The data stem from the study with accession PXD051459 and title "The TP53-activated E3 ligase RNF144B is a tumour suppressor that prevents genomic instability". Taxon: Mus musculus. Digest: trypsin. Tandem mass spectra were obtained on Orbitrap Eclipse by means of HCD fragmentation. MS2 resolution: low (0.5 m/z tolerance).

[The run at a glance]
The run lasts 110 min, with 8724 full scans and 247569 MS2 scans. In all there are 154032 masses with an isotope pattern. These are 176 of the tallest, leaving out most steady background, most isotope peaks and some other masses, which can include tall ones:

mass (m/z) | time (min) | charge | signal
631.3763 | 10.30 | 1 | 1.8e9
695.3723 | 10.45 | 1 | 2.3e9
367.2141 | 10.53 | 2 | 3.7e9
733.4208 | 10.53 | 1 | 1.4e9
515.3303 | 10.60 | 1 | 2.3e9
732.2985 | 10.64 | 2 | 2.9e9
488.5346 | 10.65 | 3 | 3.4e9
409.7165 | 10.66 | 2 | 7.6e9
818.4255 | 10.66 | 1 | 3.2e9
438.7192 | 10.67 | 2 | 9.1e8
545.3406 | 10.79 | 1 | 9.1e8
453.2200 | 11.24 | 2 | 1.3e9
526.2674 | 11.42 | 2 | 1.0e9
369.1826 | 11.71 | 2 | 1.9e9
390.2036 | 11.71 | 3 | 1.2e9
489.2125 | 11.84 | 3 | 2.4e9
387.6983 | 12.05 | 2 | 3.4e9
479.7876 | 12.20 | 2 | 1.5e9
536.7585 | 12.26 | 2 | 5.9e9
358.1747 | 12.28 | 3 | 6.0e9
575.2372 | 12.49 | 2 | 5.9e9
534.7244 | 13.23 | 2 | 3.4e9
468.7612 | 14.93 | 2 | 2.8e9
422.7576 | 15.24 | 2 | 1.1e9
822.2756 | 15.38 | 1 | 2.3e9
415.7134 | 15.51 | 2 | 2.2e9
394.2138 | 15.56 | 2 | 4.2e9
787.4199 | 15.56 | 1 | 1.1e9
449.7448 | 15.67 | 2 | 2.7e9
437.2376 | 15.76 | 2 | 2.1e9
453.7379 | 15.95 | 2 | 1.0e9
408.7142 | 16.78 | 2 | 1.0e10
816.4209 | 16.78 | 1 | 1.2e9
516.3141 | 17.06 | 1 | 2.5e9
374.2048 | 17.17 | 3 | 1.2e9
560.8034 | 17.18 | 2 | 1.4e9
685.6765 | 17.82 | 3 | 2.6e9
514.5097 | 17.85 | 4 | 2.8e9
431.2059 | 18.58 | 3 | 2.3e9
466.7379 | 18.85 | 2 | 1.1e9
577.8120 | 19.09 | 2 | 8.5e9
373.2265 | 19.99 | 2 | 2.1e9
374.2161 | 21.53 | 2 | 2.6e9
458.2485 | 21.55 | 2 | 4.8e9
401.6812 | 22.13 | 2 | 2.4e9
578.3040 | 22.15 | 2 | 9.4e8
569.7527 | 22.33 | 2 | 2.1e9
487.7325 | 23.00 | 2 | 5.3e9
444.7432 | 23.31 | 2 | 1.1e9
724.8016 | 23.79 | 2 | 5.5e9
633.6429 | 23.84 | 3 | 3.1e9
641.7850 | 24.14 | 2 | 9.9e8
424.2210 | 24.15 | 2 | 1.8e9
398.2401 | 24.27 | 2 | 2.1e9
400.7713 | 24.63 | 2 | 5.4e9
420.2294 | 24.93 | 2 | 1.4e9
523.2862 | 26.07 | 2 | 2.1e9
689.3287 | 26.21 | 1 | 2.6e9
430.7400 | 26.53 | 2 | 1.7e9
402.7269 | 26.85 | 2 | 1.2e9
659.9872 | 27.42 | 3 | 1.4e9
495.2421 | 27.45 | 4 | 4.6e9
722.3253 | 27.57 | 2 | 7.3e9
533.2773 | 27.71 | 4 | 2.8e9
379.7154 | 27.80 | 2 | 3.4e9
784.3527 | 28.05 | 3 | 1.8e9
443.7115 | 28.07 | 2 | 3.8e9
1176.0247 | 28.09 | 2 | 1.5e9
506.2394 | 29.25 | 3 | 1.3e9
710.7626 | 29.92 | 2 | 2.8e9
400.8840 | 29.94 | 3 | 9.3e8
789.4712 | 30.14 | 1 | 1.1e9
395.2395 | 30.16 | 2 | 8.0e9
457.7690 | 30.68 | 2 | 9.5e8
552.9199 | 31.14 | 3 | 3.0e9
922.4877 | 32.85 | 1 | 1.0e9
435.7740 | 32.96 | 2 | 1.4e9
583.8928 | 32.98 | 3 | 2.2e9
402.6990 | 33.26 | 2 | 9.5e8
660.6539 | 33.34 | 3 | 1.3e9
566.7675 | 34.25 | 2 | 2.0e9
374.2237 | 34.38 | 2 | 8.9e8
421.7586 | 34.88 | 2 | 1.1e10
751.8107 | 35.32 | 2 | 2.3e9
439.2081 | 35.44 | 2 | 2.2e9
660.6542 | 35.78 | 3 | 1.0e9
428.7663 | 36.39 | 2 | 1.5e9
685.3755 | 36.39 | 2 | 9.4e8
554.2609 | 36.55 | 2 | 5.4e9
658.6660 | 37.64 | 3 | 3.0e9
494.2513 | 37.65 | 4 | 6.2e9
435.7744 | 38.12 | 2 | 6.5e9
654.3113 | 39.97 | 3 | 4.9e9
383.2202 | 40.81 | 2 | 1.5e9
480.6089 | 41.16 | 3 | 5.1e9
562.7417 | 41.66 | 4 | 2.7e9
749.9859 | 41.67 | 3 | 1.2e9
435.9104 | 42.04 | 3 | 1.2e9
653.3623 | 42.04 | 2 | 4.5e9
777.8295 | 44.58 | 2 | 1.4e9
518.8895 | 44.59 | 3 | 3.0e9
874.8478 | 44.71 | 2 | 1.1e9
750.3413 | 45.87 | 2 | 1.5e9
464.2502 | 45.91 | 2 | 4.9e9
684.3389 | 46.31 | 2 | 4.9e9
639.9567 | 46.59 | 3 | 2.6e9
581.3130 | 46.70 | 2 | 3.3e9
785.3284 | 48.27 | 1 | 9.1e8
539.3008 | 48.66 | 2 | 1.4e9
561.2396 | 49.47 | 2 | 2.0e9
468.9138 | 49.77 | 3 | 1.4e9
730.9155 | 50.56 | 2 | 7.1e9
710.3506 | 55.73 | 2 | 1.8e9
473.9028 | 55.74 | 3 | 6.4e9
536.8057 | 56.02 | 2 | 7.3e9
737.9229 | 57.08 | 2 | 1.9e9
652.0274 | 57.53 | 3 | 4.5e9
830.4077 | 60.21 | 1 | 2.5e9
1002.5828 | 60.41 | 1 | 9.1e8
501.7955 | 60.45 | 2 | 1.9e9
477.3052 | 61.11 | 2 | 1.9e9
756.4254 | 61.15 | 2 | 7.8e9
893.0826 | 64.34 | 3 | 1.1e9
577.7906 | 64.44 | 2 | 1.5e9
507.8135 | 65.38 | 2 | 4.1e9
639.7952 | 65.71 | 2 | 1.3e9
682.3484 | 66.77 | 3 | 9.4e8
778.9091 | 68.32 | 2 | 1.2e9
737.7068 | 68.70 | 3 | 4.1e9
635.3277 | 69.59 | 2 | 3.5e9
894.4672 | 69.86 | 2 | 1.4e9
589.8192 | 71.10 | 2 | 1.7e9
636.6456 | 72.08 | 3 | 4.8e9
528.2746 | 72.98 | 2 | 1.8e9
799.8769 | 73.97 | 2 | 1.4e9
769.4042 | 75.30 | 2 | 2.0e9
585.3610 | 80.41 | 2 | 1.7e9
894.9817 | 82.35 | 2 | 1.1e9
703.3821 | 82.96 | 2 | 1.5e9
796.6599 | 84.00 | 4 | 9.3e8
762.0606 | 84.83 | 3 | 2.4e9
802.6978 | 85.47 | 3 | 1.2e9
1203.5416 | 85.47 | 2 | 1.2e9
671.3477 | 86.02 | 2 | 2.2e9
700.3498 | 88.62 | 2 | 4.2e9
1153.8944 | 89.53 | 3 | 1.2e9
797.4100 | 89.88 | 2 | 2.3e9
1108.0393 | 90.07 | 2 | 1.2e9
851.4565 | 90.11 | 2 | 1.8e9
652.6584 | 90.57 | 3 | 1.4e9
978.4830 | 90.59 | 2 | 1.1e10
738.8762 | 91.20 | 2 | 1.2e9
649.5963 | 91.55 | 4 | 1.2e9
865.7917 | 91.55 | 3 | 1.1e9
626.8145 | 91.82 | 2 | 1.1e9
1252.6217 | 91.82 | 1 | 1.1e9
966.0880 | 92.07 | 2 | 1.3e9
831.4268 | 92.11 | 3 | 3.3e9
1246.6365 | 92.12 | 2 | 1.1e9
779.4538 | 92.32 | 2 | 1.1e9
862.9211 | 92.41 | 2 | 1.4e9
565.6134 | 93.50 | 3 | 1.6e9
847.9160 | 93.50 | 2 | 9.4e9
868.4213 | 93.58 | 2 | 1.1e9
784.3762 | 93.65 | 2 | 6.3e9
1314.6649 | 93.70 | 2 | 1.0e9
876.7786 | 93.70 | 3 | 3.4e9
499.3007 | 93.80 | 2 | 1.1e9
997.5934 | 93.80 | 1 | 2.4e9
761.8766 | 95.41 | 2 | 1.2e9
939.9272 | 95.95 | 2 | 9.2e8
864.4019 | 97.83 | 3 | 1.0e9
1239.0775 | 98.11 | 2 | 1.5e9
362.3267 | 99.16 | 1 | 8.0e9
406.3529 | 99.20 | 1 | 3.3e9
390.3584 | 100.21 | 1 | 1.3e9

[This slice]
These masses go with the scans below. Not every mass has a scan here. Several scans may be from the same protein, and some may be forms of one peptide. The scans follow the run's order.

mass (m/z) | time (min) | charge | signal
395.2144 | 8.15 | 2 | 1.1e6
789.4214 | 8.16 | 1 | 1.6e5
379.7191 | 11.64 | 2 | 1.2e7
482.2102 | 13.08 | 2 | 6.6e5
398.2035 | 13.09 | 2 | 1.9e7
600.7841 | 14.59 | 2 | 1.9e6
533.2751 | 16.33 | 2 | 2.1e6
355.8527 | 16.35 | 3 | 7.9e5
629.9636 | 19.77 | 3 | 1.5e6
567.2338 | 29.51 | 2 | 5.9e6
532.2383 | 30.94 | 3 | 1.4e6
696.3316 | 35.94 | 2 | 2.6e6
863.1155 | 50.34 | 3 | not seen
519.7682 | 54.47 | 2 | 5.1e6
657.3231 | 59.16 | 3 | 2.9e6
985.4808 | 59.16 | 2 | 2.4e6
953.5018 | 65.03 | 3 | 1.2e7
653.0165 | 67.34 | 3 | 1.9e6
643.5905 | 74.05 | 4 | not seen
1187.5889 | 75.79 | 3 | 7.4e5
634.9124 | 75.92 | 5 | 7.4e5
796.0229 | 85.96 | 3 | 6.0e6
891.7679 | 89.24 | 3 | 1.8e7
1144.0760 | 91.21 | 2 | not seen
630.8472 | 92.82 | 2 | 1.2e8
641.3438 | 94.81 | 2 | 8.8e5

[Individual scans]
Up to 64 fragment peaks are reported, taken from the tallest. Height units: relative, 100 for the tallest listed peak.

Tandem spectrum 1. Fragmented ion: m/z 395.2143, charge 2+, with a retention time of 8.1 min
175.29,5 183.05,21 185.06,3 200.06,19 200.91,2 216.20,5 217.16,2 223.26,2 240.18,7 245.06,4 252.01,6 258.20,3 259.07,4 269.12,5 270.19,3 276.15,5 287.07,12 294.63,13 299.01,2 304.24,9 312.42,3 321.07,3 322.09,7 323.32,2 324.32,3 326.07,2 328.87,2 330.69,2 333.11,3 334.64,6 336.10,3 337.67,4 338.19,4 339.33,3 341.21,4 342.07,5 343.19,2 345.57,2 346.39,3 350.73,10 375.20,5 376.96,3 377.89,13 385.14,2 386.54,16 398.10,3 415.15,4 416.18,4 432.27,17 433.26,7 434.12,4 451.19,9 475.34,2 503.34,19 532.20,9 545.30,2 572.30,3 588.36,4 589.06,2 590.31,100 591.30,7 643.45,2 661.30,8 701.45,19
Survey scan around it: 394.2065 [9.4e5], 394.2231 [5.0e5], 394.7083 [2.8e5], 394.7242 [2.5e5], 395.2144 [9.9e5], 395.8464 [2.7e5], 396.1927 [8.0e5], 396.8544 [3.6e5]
What each peak is:
  276.15 y2
  375.20 y3
  432.27 y4
  503.34 y5
  590.31 y6
  200.06 b2
  287.07 b3
  415.15 b5
  572.30 y6-H2O
  350.73 y7-H2O++
  183.05 b2-NH3
  269.12 b3-H2O
  341.21 b4-NH3
  433.26 y4 isotope
  591.30 y6 isotope
Proposed peptide: AQSAGVTR
Estimated confidence: near certain

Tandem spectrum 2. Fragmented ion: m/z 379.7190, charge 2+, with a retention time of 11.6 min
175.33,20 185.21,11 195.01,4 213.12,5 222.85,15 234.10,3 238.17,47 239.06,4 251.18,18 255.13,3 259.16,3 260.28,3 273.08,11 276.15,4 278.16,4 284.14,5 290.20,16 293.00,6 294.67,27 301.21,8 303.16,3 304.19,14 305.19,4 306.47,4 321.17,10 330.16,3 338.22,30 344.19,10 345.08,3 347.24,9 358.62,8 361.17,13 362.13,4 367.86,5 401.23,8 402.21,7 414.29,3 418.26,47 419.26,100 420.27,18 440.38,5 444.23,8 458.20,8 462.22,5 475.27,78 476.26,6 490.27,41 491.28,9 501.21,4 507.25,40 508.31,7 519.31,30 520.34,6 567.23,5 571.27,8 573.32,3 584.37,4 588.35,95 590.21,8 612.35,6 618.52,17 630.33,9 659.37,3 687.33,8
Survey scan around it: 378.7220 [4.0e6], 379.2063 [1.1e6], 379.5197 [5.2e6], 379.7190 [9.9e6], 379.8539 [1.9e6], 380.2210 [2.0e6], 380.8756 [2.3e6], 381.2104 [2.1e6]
What each peak is:
  361.17 y2
  418.26 y3
  475.27 y4
  238.17 y4++
  588.35 y5
  294.67 y5++
  284.14 b3
  584.37 b6
  344.19 y2-NH3
  401.23 y3-NH3
  458.20 y4-NH3
  362.13 y2 isotope
  476.26 y4 isotope
Proposed peptide: GILGGWR
Estimated confidence: likely

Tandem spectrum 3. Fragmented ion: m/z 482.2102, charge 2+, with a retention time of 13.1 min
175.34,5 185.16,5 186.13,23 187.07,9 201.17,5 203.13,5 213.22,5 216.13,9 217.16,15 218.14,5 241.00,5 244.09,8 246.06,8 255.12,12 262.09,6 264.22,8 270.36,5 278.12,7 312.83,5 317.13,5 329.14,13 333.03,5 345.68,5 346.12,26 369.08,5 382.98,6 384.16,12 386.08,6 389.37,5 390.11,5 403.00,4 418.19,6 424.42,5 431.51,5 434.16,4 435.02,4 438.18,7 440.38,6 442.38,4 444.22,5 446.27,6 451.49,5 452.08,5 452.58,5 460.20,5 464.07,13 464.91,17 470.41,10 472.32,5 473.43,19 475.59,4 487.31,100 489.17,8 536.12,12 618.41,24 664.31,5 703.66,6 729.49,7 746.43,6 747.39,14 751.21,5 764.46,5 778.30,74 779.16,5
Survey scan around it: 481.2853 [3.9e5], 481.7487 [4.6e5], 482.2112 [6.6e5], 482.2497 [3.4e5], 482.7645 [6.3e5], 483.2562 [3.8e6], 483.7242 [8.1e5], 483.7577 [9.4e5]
What each peak is:
  262.09 y2
  487.31 y5
  618.41 y6
  778.30 y7
  186.13 b2
  346.12 b3
  329.14 b3-NH3
  460.20 b4-NH3
  473.43 precursor-H2O++
  779.16 y7 isotope
Proposed peptide: GQC(+57.02)MPGASR
Estimated confidence: near certain

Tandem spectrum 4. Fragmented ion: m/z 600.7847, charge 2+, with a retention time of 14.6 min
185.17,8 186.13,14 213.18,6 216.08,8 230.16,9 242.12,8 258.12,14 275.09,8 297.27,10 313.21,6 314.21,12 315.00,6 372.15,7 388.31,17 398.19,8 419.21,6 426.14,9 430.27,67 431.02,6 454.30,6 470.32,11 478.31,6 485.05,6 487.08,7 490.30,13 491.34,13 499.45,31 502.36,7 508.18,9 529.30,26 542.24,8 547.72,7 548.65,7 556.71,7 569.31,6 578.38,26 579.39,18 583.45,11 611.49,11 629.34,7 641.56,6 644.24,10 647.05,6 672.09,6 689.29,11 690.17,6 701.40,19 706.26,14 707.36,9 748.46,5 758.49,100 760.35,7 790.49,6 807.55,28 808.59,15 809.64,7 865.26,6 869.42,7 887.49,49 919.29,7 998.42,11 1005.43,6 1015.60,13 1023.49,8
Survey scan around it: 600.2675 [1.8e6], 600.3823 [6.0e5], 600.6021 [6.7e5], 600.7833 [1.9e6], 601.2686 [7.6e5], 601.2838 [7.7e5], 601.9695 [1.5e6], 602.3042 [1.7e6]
What each peak is:
  430.27 y4
  529.30 y5
  701.40 y7
  758.49 y8
  887.49 y9
  1015.60 y10
  186.13 b2
  314.21 b3
  258.12 y2-H2O
  869.42 y9-H2O
  499.45 y10-H2O++
  297.27 b3-NH3
  426.14 b4-NH3
  644.24 y6 or a7
  998.42 y10-NH3 or a11
Proposed peptide: ANQEGGDVPGTR
Estimated confidence: near certain

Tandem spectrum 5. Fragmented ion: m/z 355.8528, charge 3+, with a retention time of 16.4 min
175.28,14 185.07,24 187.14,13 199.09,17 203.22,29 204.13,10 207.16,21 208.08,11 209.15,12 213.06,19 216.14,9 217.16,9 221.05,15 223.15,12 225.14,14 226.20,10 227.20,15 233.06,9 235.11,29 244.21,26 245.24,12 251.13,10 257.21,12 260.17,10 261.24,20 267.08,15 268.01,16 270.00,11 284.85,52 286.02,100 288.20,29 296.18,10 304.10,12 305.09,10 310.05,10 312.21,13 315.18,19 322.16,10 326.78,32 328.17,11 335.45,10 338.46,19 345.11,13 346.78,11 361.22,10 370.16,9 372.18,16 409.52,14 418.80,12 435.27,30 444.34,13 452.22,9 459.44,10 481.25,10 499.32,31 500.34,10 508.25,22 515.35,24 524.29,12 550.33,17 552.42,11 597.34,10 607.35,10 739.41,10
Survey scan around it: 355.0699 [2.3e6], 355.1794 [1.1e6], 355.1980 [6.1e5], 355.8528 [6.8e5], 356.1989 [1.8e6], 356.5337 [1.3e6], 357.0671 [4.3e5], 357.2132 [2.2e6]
What each peak is:
  288.20 y2
  435.27 y3
  550.33 y4
  607.35 y5
  244.21 b2
  372.18 b3
  216.14 a2
Proposed peptide: RSQSGDFLR
Estimated confidence: near certain

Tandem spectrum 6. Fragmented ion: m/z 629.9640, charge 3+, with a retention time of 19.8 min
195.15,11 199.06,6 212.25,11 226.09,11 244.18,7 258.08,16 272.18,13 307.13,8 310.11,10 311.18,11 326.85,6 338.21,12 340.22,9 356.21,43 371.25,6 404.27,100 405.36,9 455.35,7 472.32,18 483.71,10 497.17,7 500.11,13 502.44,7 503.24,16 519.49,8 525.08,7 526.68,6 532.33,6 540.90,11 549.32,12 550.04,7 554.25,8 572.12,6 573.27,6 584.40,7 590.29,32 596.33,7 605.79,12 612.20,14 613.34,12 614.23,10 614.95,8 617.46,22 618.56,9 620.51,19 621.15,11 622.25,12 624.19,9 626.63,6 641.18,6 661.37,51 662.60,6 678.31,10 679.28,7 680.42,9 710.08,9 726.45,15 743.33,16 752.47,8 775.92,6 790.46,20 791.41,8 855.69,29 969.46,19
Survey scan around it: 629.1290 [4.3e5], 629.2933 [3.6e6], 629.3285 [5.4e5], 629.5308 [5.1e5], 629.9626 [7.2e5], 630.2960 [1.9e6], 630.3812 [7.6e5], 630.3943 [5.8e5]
What each peak is:
  307.13 y2
  404.27 y3
  503.24 y4
  590.29 y5
  661.37 y6
  790.46 y7
  356.21 b3
  554.25 b5
  726.45 b7
  969.46 b9
  550.04 b10++
  743.33 b14++
  338.21 b3-H2O
  540.90 b10-H2O++
  624.19 precursor-H2O+++
  405.36 y3 isotope
Proposed peptide: KVQPTGDENEEASVPC(+57.02)K
Estimated confidence: near certain

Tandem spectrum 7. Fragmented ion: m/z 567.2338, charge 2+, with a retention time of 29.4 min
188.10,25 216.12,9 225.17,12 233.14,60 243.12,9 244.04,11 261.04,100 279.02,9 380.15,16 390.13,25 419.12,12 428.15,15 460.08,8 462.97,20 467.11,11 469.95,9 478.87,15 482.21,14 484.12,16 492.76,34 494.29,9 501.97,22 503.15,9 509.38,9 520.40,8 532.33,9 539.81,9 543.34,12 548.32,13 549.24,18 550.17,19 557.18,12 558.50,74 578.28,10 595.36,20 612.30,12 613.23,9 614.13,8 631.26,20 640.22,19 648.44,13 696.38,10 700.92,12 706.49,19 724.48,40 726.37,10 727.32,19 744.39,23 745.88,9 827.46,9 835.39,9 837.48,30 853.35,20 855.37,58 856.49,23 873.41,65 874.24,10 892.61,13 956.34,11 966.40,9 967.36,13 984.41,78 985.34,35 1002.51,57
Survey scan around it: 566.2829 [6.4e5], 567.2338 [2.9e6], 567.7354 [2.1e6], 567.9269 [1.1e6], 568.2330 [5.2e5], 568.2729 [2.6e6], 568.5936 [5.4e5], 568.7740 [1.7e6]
What each peak is:
  279.02 y2
  494.29 y4
  631.26 y5
  744.39 y6
  873.41 y7
  1002.51 y8
  501.97 y8++
  261.04 b2
  390.13 b3
  640.22 b5
  727.32 b6
  855.37 b7
  984.41 b8
  726.37 y6-H2O
  243.12 b2-H2O
  966.40 b8-H2O
  967.36 b8-NH3
  233.14 a2
  612.30 a5
  492.76 b8++ or y8-H2O++
  558.50 precursor-H2O++
  856.49 b7 isotope
  874.24 y7 isotope
  985.34 b8 isotope
Proposed peptide: MEELHSQEM
Estimated confidence: near certain

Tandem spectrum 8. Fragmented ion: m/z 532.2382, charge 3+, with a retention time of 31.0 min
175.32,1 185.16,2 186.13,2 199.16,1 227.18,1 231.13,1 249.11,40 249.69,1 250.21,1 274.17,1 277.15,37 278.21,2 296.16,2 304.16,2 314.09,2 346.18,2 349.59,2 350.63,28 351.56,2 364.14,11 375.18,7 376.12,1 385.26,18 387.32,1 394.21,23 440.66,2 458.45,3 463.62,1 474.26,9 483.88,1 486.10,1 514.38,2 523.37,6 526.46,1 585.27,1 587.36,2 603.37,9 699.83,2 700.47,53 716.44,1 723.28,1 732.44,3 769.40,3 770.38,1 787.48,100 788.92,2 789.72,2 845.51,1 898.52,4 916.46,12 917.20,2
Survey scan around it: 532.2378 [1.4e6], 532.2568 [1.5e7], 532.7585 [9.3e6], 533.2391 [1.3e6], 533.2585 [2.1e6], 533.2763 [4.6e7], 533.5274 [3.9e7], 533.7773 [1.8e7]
What each peak is:
  458.45 y4
  350.63 y6-NH3++
Proposed peptide: MC(+57.02)GHTYEEEAIVR
Estimated confidence: very likely

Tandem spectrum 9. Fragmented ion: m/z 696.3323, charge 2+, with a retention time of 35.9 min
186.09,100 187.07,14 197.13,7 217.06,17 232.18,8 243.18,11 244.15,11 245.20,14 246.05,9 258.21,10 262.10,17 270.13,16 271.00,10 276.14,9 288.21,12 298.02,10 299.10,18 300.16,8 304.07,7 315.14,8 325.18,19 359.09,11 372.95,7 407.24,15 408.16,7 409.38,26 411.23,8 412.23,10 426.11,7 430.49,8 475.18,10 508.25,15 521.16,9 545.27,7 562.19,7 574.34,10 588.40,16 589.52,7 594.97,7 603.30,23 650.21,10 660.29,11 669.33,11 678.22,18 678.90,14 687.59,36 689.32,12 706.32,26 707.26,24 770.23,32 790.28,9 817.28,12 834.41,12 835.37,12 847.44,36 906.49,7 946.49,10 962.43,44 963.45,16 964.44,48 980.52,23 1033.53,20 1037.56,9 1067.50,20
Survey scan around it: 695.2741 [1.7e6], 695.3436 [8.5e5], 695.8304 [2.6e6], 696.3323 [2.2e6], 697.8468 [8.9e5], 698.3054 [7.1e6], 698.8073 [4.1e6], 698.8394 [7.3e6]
What each peak is:
  232.18 y2
  475.18 y4
  588.40 y5
  689.32 y6
  790.28 y7
  847.44 y8
  962.43 y9
  1033.53 y10
  245.20 b2
  359.09 b3
  545.27 b5
  412.23 b4-H2O
  217.06 a2
  574.34 y11++ or a6
  687.59 precursor-H2O++
  589.52 y5 isotope
  963.45 y9 isotope
Proposed peptide: LMNADGTTLQDGR
Estimated confidence: near certain

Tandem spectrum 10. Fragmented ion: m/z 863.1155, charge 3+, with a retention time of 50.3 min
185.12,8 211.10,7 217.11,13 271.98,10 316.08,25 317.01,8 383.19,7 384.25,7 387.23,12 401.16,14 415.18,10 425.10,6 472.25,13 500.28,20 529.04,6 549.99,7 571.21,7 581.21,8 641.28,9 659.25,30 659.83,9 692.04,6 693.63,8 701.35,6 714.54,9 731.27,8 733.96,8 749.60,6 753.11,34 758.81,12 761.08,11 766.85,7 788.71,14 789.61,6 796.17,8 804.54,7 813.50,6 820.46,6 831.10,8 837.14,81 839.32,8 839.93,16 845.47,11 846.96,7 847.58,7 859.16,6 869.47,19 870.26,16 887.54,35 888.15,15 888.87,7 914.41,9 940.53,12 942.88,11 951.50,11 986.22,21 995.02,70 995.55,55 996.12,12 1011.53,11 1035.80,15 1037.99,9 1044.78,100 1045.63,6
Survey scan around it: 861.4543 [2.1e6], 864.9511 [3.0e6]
What each peak is:
  659.25 y6
  869.47 y8
  940.53 y9
  1011.53 y10
  753.11 y15++
  837.14 y17++
  887.54 y18++
  951.50 y19++
  995.02 y20++
  1044.78 y21++
  185.12 b2
  401.16 b4
  500.28 b5
  641.28 y6-H2O
  383.19 b4-H2O
  472.25 a5
  788.71 y16++ or b16++
Proposed peptide: AISEVVSQTPAPSTHAAAPLPGTEQK
Estimated confidence: near certain

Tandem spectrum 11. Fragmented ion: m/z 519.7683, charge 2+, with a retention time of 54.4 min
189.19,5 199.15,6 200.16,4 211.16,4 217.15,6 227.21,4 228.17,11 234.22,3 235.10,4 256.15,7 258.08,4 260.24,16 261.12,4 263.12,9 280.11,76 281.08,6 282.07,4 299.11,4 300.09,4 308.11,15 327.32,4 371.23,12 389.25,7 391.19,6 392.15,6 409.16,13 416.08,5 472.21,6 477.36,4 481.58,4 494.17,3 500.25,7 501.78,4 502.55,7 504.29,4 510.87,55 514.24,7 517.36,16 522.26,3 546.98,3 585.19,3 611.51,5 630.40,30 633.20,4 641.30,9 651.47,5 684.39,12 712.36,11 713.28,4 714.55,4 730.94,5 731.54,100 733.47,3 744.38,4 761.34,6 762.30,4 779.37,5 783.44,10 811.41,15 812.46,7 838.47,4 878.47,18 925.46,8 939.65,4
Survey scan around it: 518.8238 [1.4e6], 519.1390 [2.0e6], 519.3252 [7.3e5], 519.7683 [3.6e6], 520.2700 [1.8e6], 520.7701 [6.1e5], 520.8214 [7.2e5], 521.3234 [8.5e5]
What each peak is:
  260.24 y2
  389.25 y3
  517.36 y4
  630.40 y5
  731.54 y6
  878.47 y7
  308.11 b2
  409.16 b3
  522.26 b4
  779.37 b6
  371.23 y3-H2O
  500.25 y4-NH3
  391.19 b3-H2O
  504.29 b4-H2O
  633.20 b5-NH3
  761.34 b6-H2O
  280.11 a2
  510.87 precursor-H2O++
Proposed peptide: C(+57.02)FTLQELK
Estimated confidence: near certain

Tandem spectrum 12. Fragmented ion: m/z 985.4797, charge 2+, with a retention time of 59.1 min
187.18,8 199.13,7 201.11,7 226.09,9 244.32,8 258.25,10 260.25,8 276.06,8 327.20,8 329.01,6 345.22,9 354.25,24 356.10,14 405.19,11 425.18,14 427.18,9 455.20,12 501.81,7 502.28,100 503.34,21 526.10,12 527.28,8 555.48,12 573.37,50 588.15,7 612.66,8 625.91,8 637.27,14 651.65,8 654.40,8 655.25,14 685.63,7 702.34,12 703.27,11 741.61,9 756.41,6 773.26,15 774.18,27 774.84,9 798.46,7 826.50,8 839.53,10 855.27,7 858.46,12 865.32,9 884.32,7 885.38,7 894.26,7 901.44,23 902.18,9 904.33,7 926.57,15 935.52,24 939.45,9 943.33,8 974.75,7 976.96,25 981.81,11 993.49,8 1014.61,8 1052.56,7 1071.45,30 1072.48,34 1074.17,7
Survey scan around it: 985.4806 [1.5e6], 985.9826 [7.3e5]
What each peak is:
  276.06 y2
  405.19 y3
  502.28 y4
  573.37 y5
  702.34 y6
  773.26 y7
  901.44 y8
  1014.61 y9
  1071.45 y10
  199.13 b2
  327.20 b3
  455.20 b4
  526.10 b5
  655.25 b6
  756.41 y7-NH3
  884.32 y8-NH3
  637.27 b6-H2O
  939.45 b9-NH3
  1052.56 b10-NH3
  427.18 a4
  503.34 y4 isotope
Proposed peptide: TPQQAEMLGLQAEAPEEK
Estimated confidence: near certain

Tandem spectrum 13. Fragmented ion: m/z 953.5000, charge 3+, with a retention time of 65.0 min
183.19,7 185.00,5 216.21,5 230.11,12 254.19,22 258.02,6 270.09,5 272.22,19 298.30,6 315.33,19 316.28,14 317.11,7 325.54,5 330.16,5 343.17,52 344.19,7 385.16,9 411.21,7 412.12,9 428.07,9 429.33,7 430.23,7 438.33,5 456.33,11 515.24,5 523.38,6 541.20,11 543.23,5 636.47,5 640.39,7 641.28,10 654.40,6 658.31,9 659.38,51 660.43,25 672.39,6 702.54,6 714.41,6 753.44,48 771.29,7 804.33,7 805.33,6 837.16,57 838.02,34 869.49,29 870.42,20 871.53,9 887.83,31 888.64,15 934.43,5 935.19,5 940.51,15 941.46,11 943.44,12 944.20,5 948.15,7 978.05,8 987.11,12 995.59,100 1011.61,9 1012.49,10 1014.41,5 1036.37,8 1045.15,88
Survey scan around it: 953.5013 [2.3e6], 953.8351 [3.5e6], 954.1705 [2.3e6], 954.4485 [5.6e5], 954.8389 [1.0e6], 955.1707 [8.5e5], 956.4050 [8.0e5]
Against scan 10, the neutral mass is about 271.15 Da heavier. Recurring here: scan 10's y6, y8, y9, y10, y17++ and y18++. Shifted by that mass: scan 10's b2 to 456.33 (b5 here), b4 to 672.39 (b7 here).
What each peak is:
  659.38 y6
  330.16 y6++
  869.49 y8
  940.51 y9
  1011.61 y10
  837.16 y17++
  887.83 y18++
  272.22 b3
  343.17 b4
  456.33 b5
  543.23 b6
  672.39 b7
  641.28 y6-H2O
  183.19 b2-H2O
  254.19 b3-H2O
  438.33 b5-H2O
  654.40 b7-H2O
  660.43 y6 isotope
  941.46 y9 isotope
Proposed peptide: LSAAISEVVSQTPAPSTHAAAPLPGTEQK
Estimated confidence: near certain

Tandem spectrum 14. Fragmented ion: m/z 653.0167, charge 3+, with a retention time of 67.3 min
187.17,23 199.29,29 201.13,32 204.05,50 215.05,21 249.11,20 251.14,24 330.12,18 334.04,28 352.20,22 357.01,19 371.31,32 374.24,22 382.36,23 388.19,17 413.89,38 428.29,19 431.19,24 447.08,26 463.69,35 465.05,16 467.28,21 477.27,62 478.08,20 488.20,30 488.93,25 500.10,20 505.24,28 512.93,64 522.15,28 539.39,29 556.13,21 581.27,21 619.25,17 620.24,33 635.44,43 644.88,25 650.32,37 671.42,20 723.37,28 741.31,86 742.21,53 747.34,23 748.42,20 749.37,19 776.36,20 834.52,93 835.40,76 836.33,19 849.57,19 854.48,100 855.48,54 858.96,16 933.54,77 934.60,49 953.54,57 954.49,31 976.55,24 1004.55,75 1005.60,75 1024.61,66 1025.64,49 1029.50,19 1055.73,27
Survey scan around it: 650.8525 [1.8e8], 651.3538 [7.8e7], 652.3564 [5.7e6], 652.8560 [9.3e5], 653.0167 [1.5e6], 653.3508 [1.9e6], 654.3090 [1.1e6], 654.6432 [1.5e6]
What each peak is:
  204.05 y2
  374.24 y4
  505.24 y5
  619.25 y6
  747.34 y7
  834.52 y8
  933.54 y9
  467.28 y9++
  1004.55 y10
  620.24 y17+++
  581.27 b5
  741.31 b6
  371.31 b6++
  854.48 b7
  953.54 b8
  477.27 b8++
  1024.61 b9
  512.93 b9++
  187.17 y2-NH3
  723.37 b6-H2O
  742.21 b6 isotope
  855.48 b7 isotope
  934.60 y9 isotope
  954.49 b8 isotope
  1025.64 b9 isotope
Proposed peptide: VRPLN(+0.98)C(+57.02)IVAVSQNMGIGK
Estimated confidence: very likely

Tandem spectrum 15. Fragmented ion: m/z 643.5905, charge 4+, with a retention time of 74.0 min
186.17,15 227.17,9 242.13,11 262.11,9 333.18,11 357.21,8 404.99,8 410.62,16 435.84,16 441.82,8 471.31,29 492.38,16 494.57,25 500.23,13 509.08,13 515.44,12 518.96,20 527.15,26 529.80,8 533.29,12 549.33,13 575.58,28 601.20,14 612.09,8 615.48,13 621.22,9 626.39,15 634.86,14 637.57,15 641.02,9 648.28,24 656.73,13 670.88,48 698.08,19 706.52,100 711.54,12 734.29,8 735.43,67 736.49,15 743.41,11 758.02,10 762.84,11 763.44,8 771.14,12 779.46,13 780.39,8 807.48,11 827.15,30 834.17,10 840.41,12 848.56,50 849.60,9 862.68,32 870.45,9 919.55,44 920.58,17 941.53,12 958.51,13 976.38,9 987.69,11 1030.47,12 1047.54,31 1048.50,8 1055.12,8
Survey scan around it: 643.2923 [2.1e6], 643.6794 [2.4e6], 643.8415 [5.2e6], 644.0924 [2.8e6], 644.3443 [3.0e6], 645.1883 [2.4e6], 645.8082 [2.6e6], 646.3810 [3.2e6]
What each peak is:
  333.18 y3
  533.29 y5
  648.28 y6
  735.43 y7
  848.56 y8
  919.55 y9
  1047.54 y10
  870.45 b7
  435.84 b7++
  492.38 b8++
  549.33 b9++
  670.88 b11++
  706.52 b12++
  827.15 b14++
  862.68 b15++
  1030.47 y19++ or y10-NH3
  736.49 y7 isotope
  849.60 y8 isotope
  920.58 y9 isotope
  1048.50 y10 isotope
Proposed peptide: RKVEEEVINDQALQALSDSLGTR
Estimated confidence: near certain

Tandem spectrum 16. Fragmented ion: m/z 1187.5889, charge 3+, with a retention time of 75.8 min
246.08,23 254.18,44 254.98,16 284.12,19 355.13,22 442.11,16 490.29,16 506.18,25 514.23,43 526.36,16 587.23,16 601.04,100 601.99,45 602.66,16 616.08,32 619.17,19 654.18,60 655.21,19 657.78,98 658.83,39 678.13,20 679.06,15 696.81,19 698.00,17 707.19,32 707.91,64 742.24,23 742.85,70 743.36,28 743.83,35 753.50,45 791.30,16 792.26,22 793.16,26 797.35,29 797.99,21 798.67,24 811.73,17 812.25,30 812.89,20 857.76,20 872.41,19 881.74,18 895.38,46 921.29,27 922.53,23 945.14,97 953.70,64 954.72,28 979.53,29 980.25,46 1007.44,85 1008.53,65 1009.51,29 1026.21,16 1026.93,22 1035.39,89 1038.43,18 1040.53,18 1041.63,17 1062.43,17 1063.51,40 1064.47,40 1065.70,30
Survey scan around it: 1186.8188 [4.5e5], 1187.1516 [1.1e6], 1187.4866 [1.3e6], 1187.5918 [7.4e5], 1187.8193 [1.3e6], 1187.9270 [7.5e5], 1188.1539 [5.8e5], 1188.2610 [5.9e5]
What each peak is:
  284.12 y2
  355.13 y3
  442.11 y4
  654.18 y6
  753.50 y7
  953.70 y9
  1040.53 y10
  921.29 y18++
  254.18 b2
  506.18 b4
  797.35 b6
  1007.44 b8
  1035.39 b18++
  979.53 a8
  655.21 y6 isotope
  954.72 y9 isotope
  1008.53 b8 isotope
Proposed peptide: RPHDYQPLPGMSEN(+0.98)PSVYVPGVVSTVVPDSAHK
Estimated confidence: likely
Alternative assignments: RPHDYQ(+0.98)PLPGMSENPSVYVPGVVSTVVPDSAHK [long shot]
Same sequence; the site is what is uncertain.

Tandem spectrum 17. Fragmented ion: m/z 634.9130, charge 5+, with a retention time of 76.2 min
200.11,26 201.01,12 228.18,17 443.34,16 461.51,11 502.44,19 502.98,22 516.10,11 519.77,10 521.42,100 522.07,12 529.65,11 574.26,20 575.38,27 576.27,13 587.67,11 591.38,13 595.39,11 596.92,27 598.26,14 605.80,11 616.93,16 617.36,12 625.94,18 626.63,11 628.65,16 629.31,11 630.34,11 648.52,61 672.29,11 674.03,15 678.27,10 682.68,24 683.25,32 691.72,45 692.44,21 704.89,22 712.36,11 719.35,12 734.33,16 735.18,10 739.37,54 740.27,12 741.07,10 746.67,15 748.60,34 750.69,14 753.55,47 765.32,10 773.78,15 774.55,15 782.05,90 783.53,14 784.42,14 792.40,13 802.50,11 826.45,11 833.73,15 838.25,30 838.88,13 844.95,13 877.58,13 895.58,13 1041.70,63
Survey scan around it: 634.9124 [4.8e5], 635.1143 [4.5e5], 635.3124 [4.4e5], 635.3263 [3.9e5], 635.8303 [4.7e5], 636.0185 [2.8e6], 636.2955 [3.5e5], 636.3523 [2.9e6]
What each peak is:
  598.26 y4
  753.55 y12++
  782.05 y13++
  838.25 y14++
  683.25 b6
  691.72 b12++
  748.60 b13++
  833.73 b15++
  739.37 b13-H2O++
  648.52 b11++ or y10++
Proposed peptide: ATPEHFHMQSESLIGPLMQTISHQHWK
Estimated confidence: near certain

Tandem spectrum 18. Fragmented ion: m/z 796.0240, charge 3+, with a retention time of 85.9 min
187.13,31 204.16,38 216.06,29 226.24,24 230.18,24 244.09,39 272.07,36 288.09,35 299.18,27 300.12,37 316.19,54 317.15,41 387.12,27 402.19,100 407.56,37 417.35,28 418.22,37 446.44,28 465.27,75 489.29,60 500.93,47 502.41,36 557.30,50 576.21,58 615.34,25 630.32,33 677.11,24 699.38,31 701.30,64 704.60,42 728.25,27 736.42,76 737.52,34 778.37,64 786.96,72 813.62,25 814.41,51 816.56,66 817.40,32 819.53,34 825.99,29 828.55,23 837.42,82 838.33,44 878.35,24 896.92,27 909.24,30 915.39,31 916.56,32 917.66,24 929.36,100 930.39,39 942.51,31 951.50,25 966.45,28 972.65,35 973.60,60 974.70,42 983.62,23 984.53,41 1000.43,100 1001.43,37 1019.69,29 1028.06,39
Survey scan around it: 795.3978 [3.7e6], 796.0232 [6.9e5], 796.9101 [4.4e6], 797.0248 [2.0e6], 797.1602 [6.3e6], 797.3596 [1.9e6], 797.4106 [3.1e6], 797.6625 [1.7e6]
What each peak is:
  204.16 y2
  402.19 y4
  489.29 y5
  576.21 y6
  736.42 y7
  837.42 y8
  984.53 y9
  786.96 y15++
  387.12 b4
  630.32 b6
  701.30 b7
  814.41 b8
  929.36 b9
  557.30 b11++
  825.99 b16++
  966.45 y9-H2O
  896.92 b17-H2O++
  1000.43 b10 or y19++
  737.52 y7 isotope
  838.33 y8 isotope
  930.39 b9 isotope
Proposed peptide: PMGTDQAIDALSSDFTC(+57.02)SSPTGK
Estimated confidence: near certain

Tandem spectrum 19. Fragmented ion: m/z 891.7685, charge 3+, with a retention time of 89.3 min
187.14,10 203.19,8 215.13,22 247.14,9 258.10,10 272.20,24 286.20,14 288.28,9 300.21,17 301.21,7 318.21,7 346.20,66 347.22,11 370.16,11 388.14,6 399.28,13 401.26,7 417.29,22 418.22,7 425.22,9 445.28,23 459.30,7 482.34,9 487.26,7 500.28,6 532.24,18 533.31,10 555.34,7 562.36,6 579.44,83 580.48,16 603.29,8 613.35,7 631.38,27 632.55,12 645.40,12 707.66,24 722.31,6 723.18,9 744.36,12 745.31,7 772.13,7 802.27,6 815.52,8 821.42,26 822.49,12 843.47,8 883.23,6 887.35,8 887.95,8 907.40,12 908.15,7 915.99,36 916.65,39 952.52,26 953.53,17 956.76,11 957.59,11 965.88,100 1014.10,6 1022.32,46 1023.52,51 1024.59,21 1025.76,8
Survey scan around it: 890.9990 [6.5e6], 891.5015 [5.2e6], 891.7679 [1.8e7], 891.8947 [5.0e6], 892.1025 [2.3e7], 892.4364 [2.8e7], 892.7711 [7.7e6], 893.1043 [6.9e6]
What each peak is:
  288.28 y2
  425.22 y3
  482.34 y4
  579.44 y5
  821.42 y7
  952.52 y8
  1023.52 y9
  722.31 y12++
  772.13 y13++
  887.35 y16++
  915.99 y17++
  965.88 y18++
  1022.32 y19++
  215.13 b2
  346.20 b3
  445.28 b4
  631.38 b5
  744.36 b6
  843.47 b7
  562.36 y5-NH3
  613.35 b5-H2O
  187.14 a2
  318.21 a3
  417.29 a4
  580.48 y5 isotope
  632.55 b5 isotope
  745.31 b6 isotope
  822.49 y7 isotope
  953.53 y8 isotope
  1024.59 y9 isotope
Proposed peptide: VDMVWIVGGSSVYQEAMNQPGHLR
Estimated confidence: near certain

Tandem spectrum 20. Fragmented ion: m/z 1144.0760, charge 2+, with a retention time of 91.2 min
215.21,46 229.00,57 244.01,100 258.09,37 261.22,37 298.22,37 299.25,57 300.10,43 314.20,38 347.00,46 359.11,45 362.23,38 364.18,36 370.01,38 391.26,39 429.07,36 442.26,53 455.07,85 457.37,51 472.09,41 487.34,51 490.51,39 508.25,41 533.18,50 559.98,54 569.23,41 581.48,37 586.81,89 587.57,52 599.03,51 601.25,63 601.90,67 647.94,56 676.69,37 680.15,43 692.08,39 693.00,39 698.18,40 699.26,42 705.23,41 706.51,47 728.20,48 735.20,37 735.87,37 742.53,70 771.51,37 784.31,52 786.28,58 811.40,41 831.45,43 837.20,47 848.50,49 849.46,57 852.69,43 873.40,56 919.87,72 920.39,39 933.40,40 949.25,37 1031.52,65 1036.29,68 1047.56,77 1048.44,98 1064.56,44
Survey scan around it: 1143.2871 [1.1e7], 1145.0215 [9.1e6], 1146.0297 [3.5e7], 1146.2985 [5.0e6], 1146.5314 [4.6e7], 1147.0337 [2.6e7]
Compared with scan 15, this peptide measures about 284.20 Da lighter. The peaks in common include scan 15's y5, y7, y8 and y10.
What each peak is:
  533.18 y5
  735.20 y7
  848.50 y8
  1047.56 y10
  229.00 b2
  487.34 b4
  699.26 b6
Proposed peptide: VEEEVINDQALQALSDSLGTR
Estimated confidence: near certain

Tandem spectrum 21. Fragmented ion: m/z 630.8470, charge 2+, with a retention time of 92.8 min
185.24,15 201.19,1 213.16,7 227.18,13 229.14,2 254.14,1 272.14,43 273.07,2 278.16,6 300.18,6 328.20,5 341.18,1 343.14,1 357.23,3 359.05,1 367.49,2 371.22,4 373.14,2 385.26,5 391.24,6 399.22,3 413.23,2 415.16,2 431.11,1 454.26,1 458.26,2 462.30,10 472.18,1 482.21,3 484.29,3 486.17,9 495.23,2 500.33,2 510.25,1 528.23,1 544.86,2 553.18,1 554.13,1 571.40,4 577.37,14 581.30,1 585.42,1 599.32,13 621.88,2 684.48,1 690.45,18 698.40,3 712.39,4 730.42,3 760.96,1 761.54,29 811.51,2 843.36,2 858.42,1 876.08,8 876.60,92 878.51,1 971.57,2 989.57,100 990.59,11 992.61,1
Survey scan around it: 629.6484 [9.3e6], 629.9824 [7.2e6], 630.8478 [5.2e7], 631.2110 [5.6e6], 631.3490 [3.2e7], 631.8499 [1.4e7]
What each peak is:
  278.16 y2
  391.24 y3
  462.30 y4
  577.37 y5
  690.45 y6
  761.54 y7
  876.60 y8
  989.57 y9
  495.23 y9++
  272.14 b3
  385.26 b4
  500.33 b5
  571.40 b6
  482.21 b5-H2O
  357.23 a4
  621.88 precursor-H2O++
  990.59 y9 isotope
Proposed peptide: TAVLDAIDALMK
Estimated confidence: near certain

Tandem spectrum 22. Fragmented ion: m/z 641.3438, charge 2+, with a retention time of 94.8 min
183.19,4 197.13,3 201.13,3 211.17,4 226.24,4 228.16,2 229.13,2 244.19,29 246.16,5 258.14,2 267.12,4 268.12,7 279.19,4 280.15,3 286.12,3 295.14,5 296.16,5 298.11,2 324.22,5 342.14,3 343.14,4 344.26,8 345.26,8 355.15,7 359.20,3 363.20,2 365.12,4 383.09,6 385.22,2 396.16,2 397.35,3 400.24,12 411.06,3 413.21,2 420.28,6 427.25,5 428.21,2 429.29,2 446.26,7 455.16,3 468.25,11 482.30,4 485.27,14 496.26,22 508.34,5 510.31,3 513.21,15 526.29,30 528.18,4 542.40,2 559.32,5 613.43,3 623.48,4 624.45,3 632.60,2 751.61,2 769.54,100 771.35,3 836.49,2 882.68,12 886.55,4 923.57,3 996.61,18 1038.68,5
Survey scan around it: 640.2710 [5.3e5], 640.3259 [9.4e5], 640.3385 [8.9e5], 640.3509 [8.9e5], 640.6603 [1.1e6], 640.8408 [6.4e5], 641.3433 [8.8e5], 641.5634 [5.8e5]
What each peak is:
  244.19 y2
  359.20 y3
  446.26 y4
  559.32 y5
  769.54 y7
  882.68 y8
  996.61 y9
  286.12 b3
  400.24 b4
  513.21 b5
  836.49 b8
  923.57 b9
  1038.68 b10
  226.24 y2-H2O
  429.29 y4-NH3
  542.40 y5-NH3
  268.12 b3-H2O
  383.09 b4-NH3
  496.26 b5-NH3
  258.14 a3
  485.27 a5
Proposed peptide: GPMNIPLISDPK
Estimated confidence: very likely

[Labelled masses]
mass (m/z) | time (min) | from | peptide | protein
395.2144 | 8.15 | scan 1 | AQSAGVTR | Cast
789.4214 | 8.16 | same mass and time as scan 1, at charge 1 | AQSAGVTR | Cast
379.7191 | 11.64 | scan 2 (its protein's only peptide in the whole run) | GILGGWR (uncertain) | Msmp, if the peptide is right (rests on one peptide)
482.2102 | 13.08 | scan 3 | GQC(+57.02)MPGASR | Akap8l
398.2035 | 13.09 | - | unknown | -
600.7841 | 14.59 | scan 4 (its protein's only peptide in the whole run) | ANQEGGDVPGTR | Ldlrap1 (rests on one peptide)
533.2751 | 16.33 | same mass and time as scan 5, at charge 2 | RSQSGDFLR | Fkbp9
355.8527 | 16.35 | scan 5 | RSQSGDFLR | Fkbp9
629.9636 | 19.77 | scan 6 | KVQPTGDENEEASVPC(+57.02)K | Riox2
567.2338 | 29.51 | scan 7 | MEELHSQEM | Sfpq
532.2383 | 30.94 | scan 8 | MC(+57.02)GHTYEEEAIVR | Nsmce2
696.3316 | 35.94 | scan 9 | LMNADGTTLQDGR | Dock5
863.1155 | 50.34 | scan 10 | AISEVVSQTPAPSTHAAAPLPGTEQK | Cast
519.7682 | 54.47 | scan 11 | C(+57.02)FTLQELK | Rangap1
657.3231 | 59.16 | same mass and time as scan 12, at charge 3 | TPQQAEMLGLQAEAPEEK | Zpr1
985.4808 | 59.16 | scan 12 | TPQQAEMLGLQAEAPEEK | Zpr1
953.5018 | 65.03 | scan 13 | LSAAISEVVSQTPAPSTHAAAPLPGTEQK | Cast
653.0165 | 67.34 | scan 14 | VRPLN(+0.98)C(+57.02)IVAVSQNMGIGK | Dhfr
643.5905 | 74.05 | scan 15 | RKVEEEVINDQALQALSDSLGTR | Cast
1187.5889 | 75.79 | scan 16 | RPHDYQPLPGMSEN(+0.98)PSVYVPGVVSTVVPDSAHK (site uncertain) | U2af2
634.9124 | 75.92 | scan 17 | ATPEHFHMQSESLIGPLMQTISHQHWK | Dnaaf5
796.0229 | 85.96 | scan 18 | PMGTDQAIDALSSDFTC(+57.02)SSPTGK | Cast
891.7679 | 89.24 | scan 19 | VDMVWIVGGSSVYQEAMNQPGHLR | Dhfr
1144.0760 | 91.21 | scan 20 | VEEEVINDQALQALSDSLGTR | Cast
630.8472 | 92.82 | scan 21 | TAVLDAIDALMK | Rangap1
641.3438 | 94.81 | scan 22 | GPMNIPLISDPK | Prdx1

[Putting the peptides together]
- Scans 1, 10, 13, 15, 18 and 20: 6 peptides of Calpastatin (Cast, P51125). These scans cover residues 306-328, 342-349, 359-381 and 613-641 of its 788 residues.
- Scans 11 and 21: 2 peptides of Ran GTPase-activating protein 1 (Rangap1, P46061). These scans cover residues 141-148 and 490-501 of its 589 residues.
- Scans 14 and 19: 2 peptides of Dihydrofolate reductase (Dhfr, P00375). These scans cover residues 2-19 and 110-133 of its 187 residues.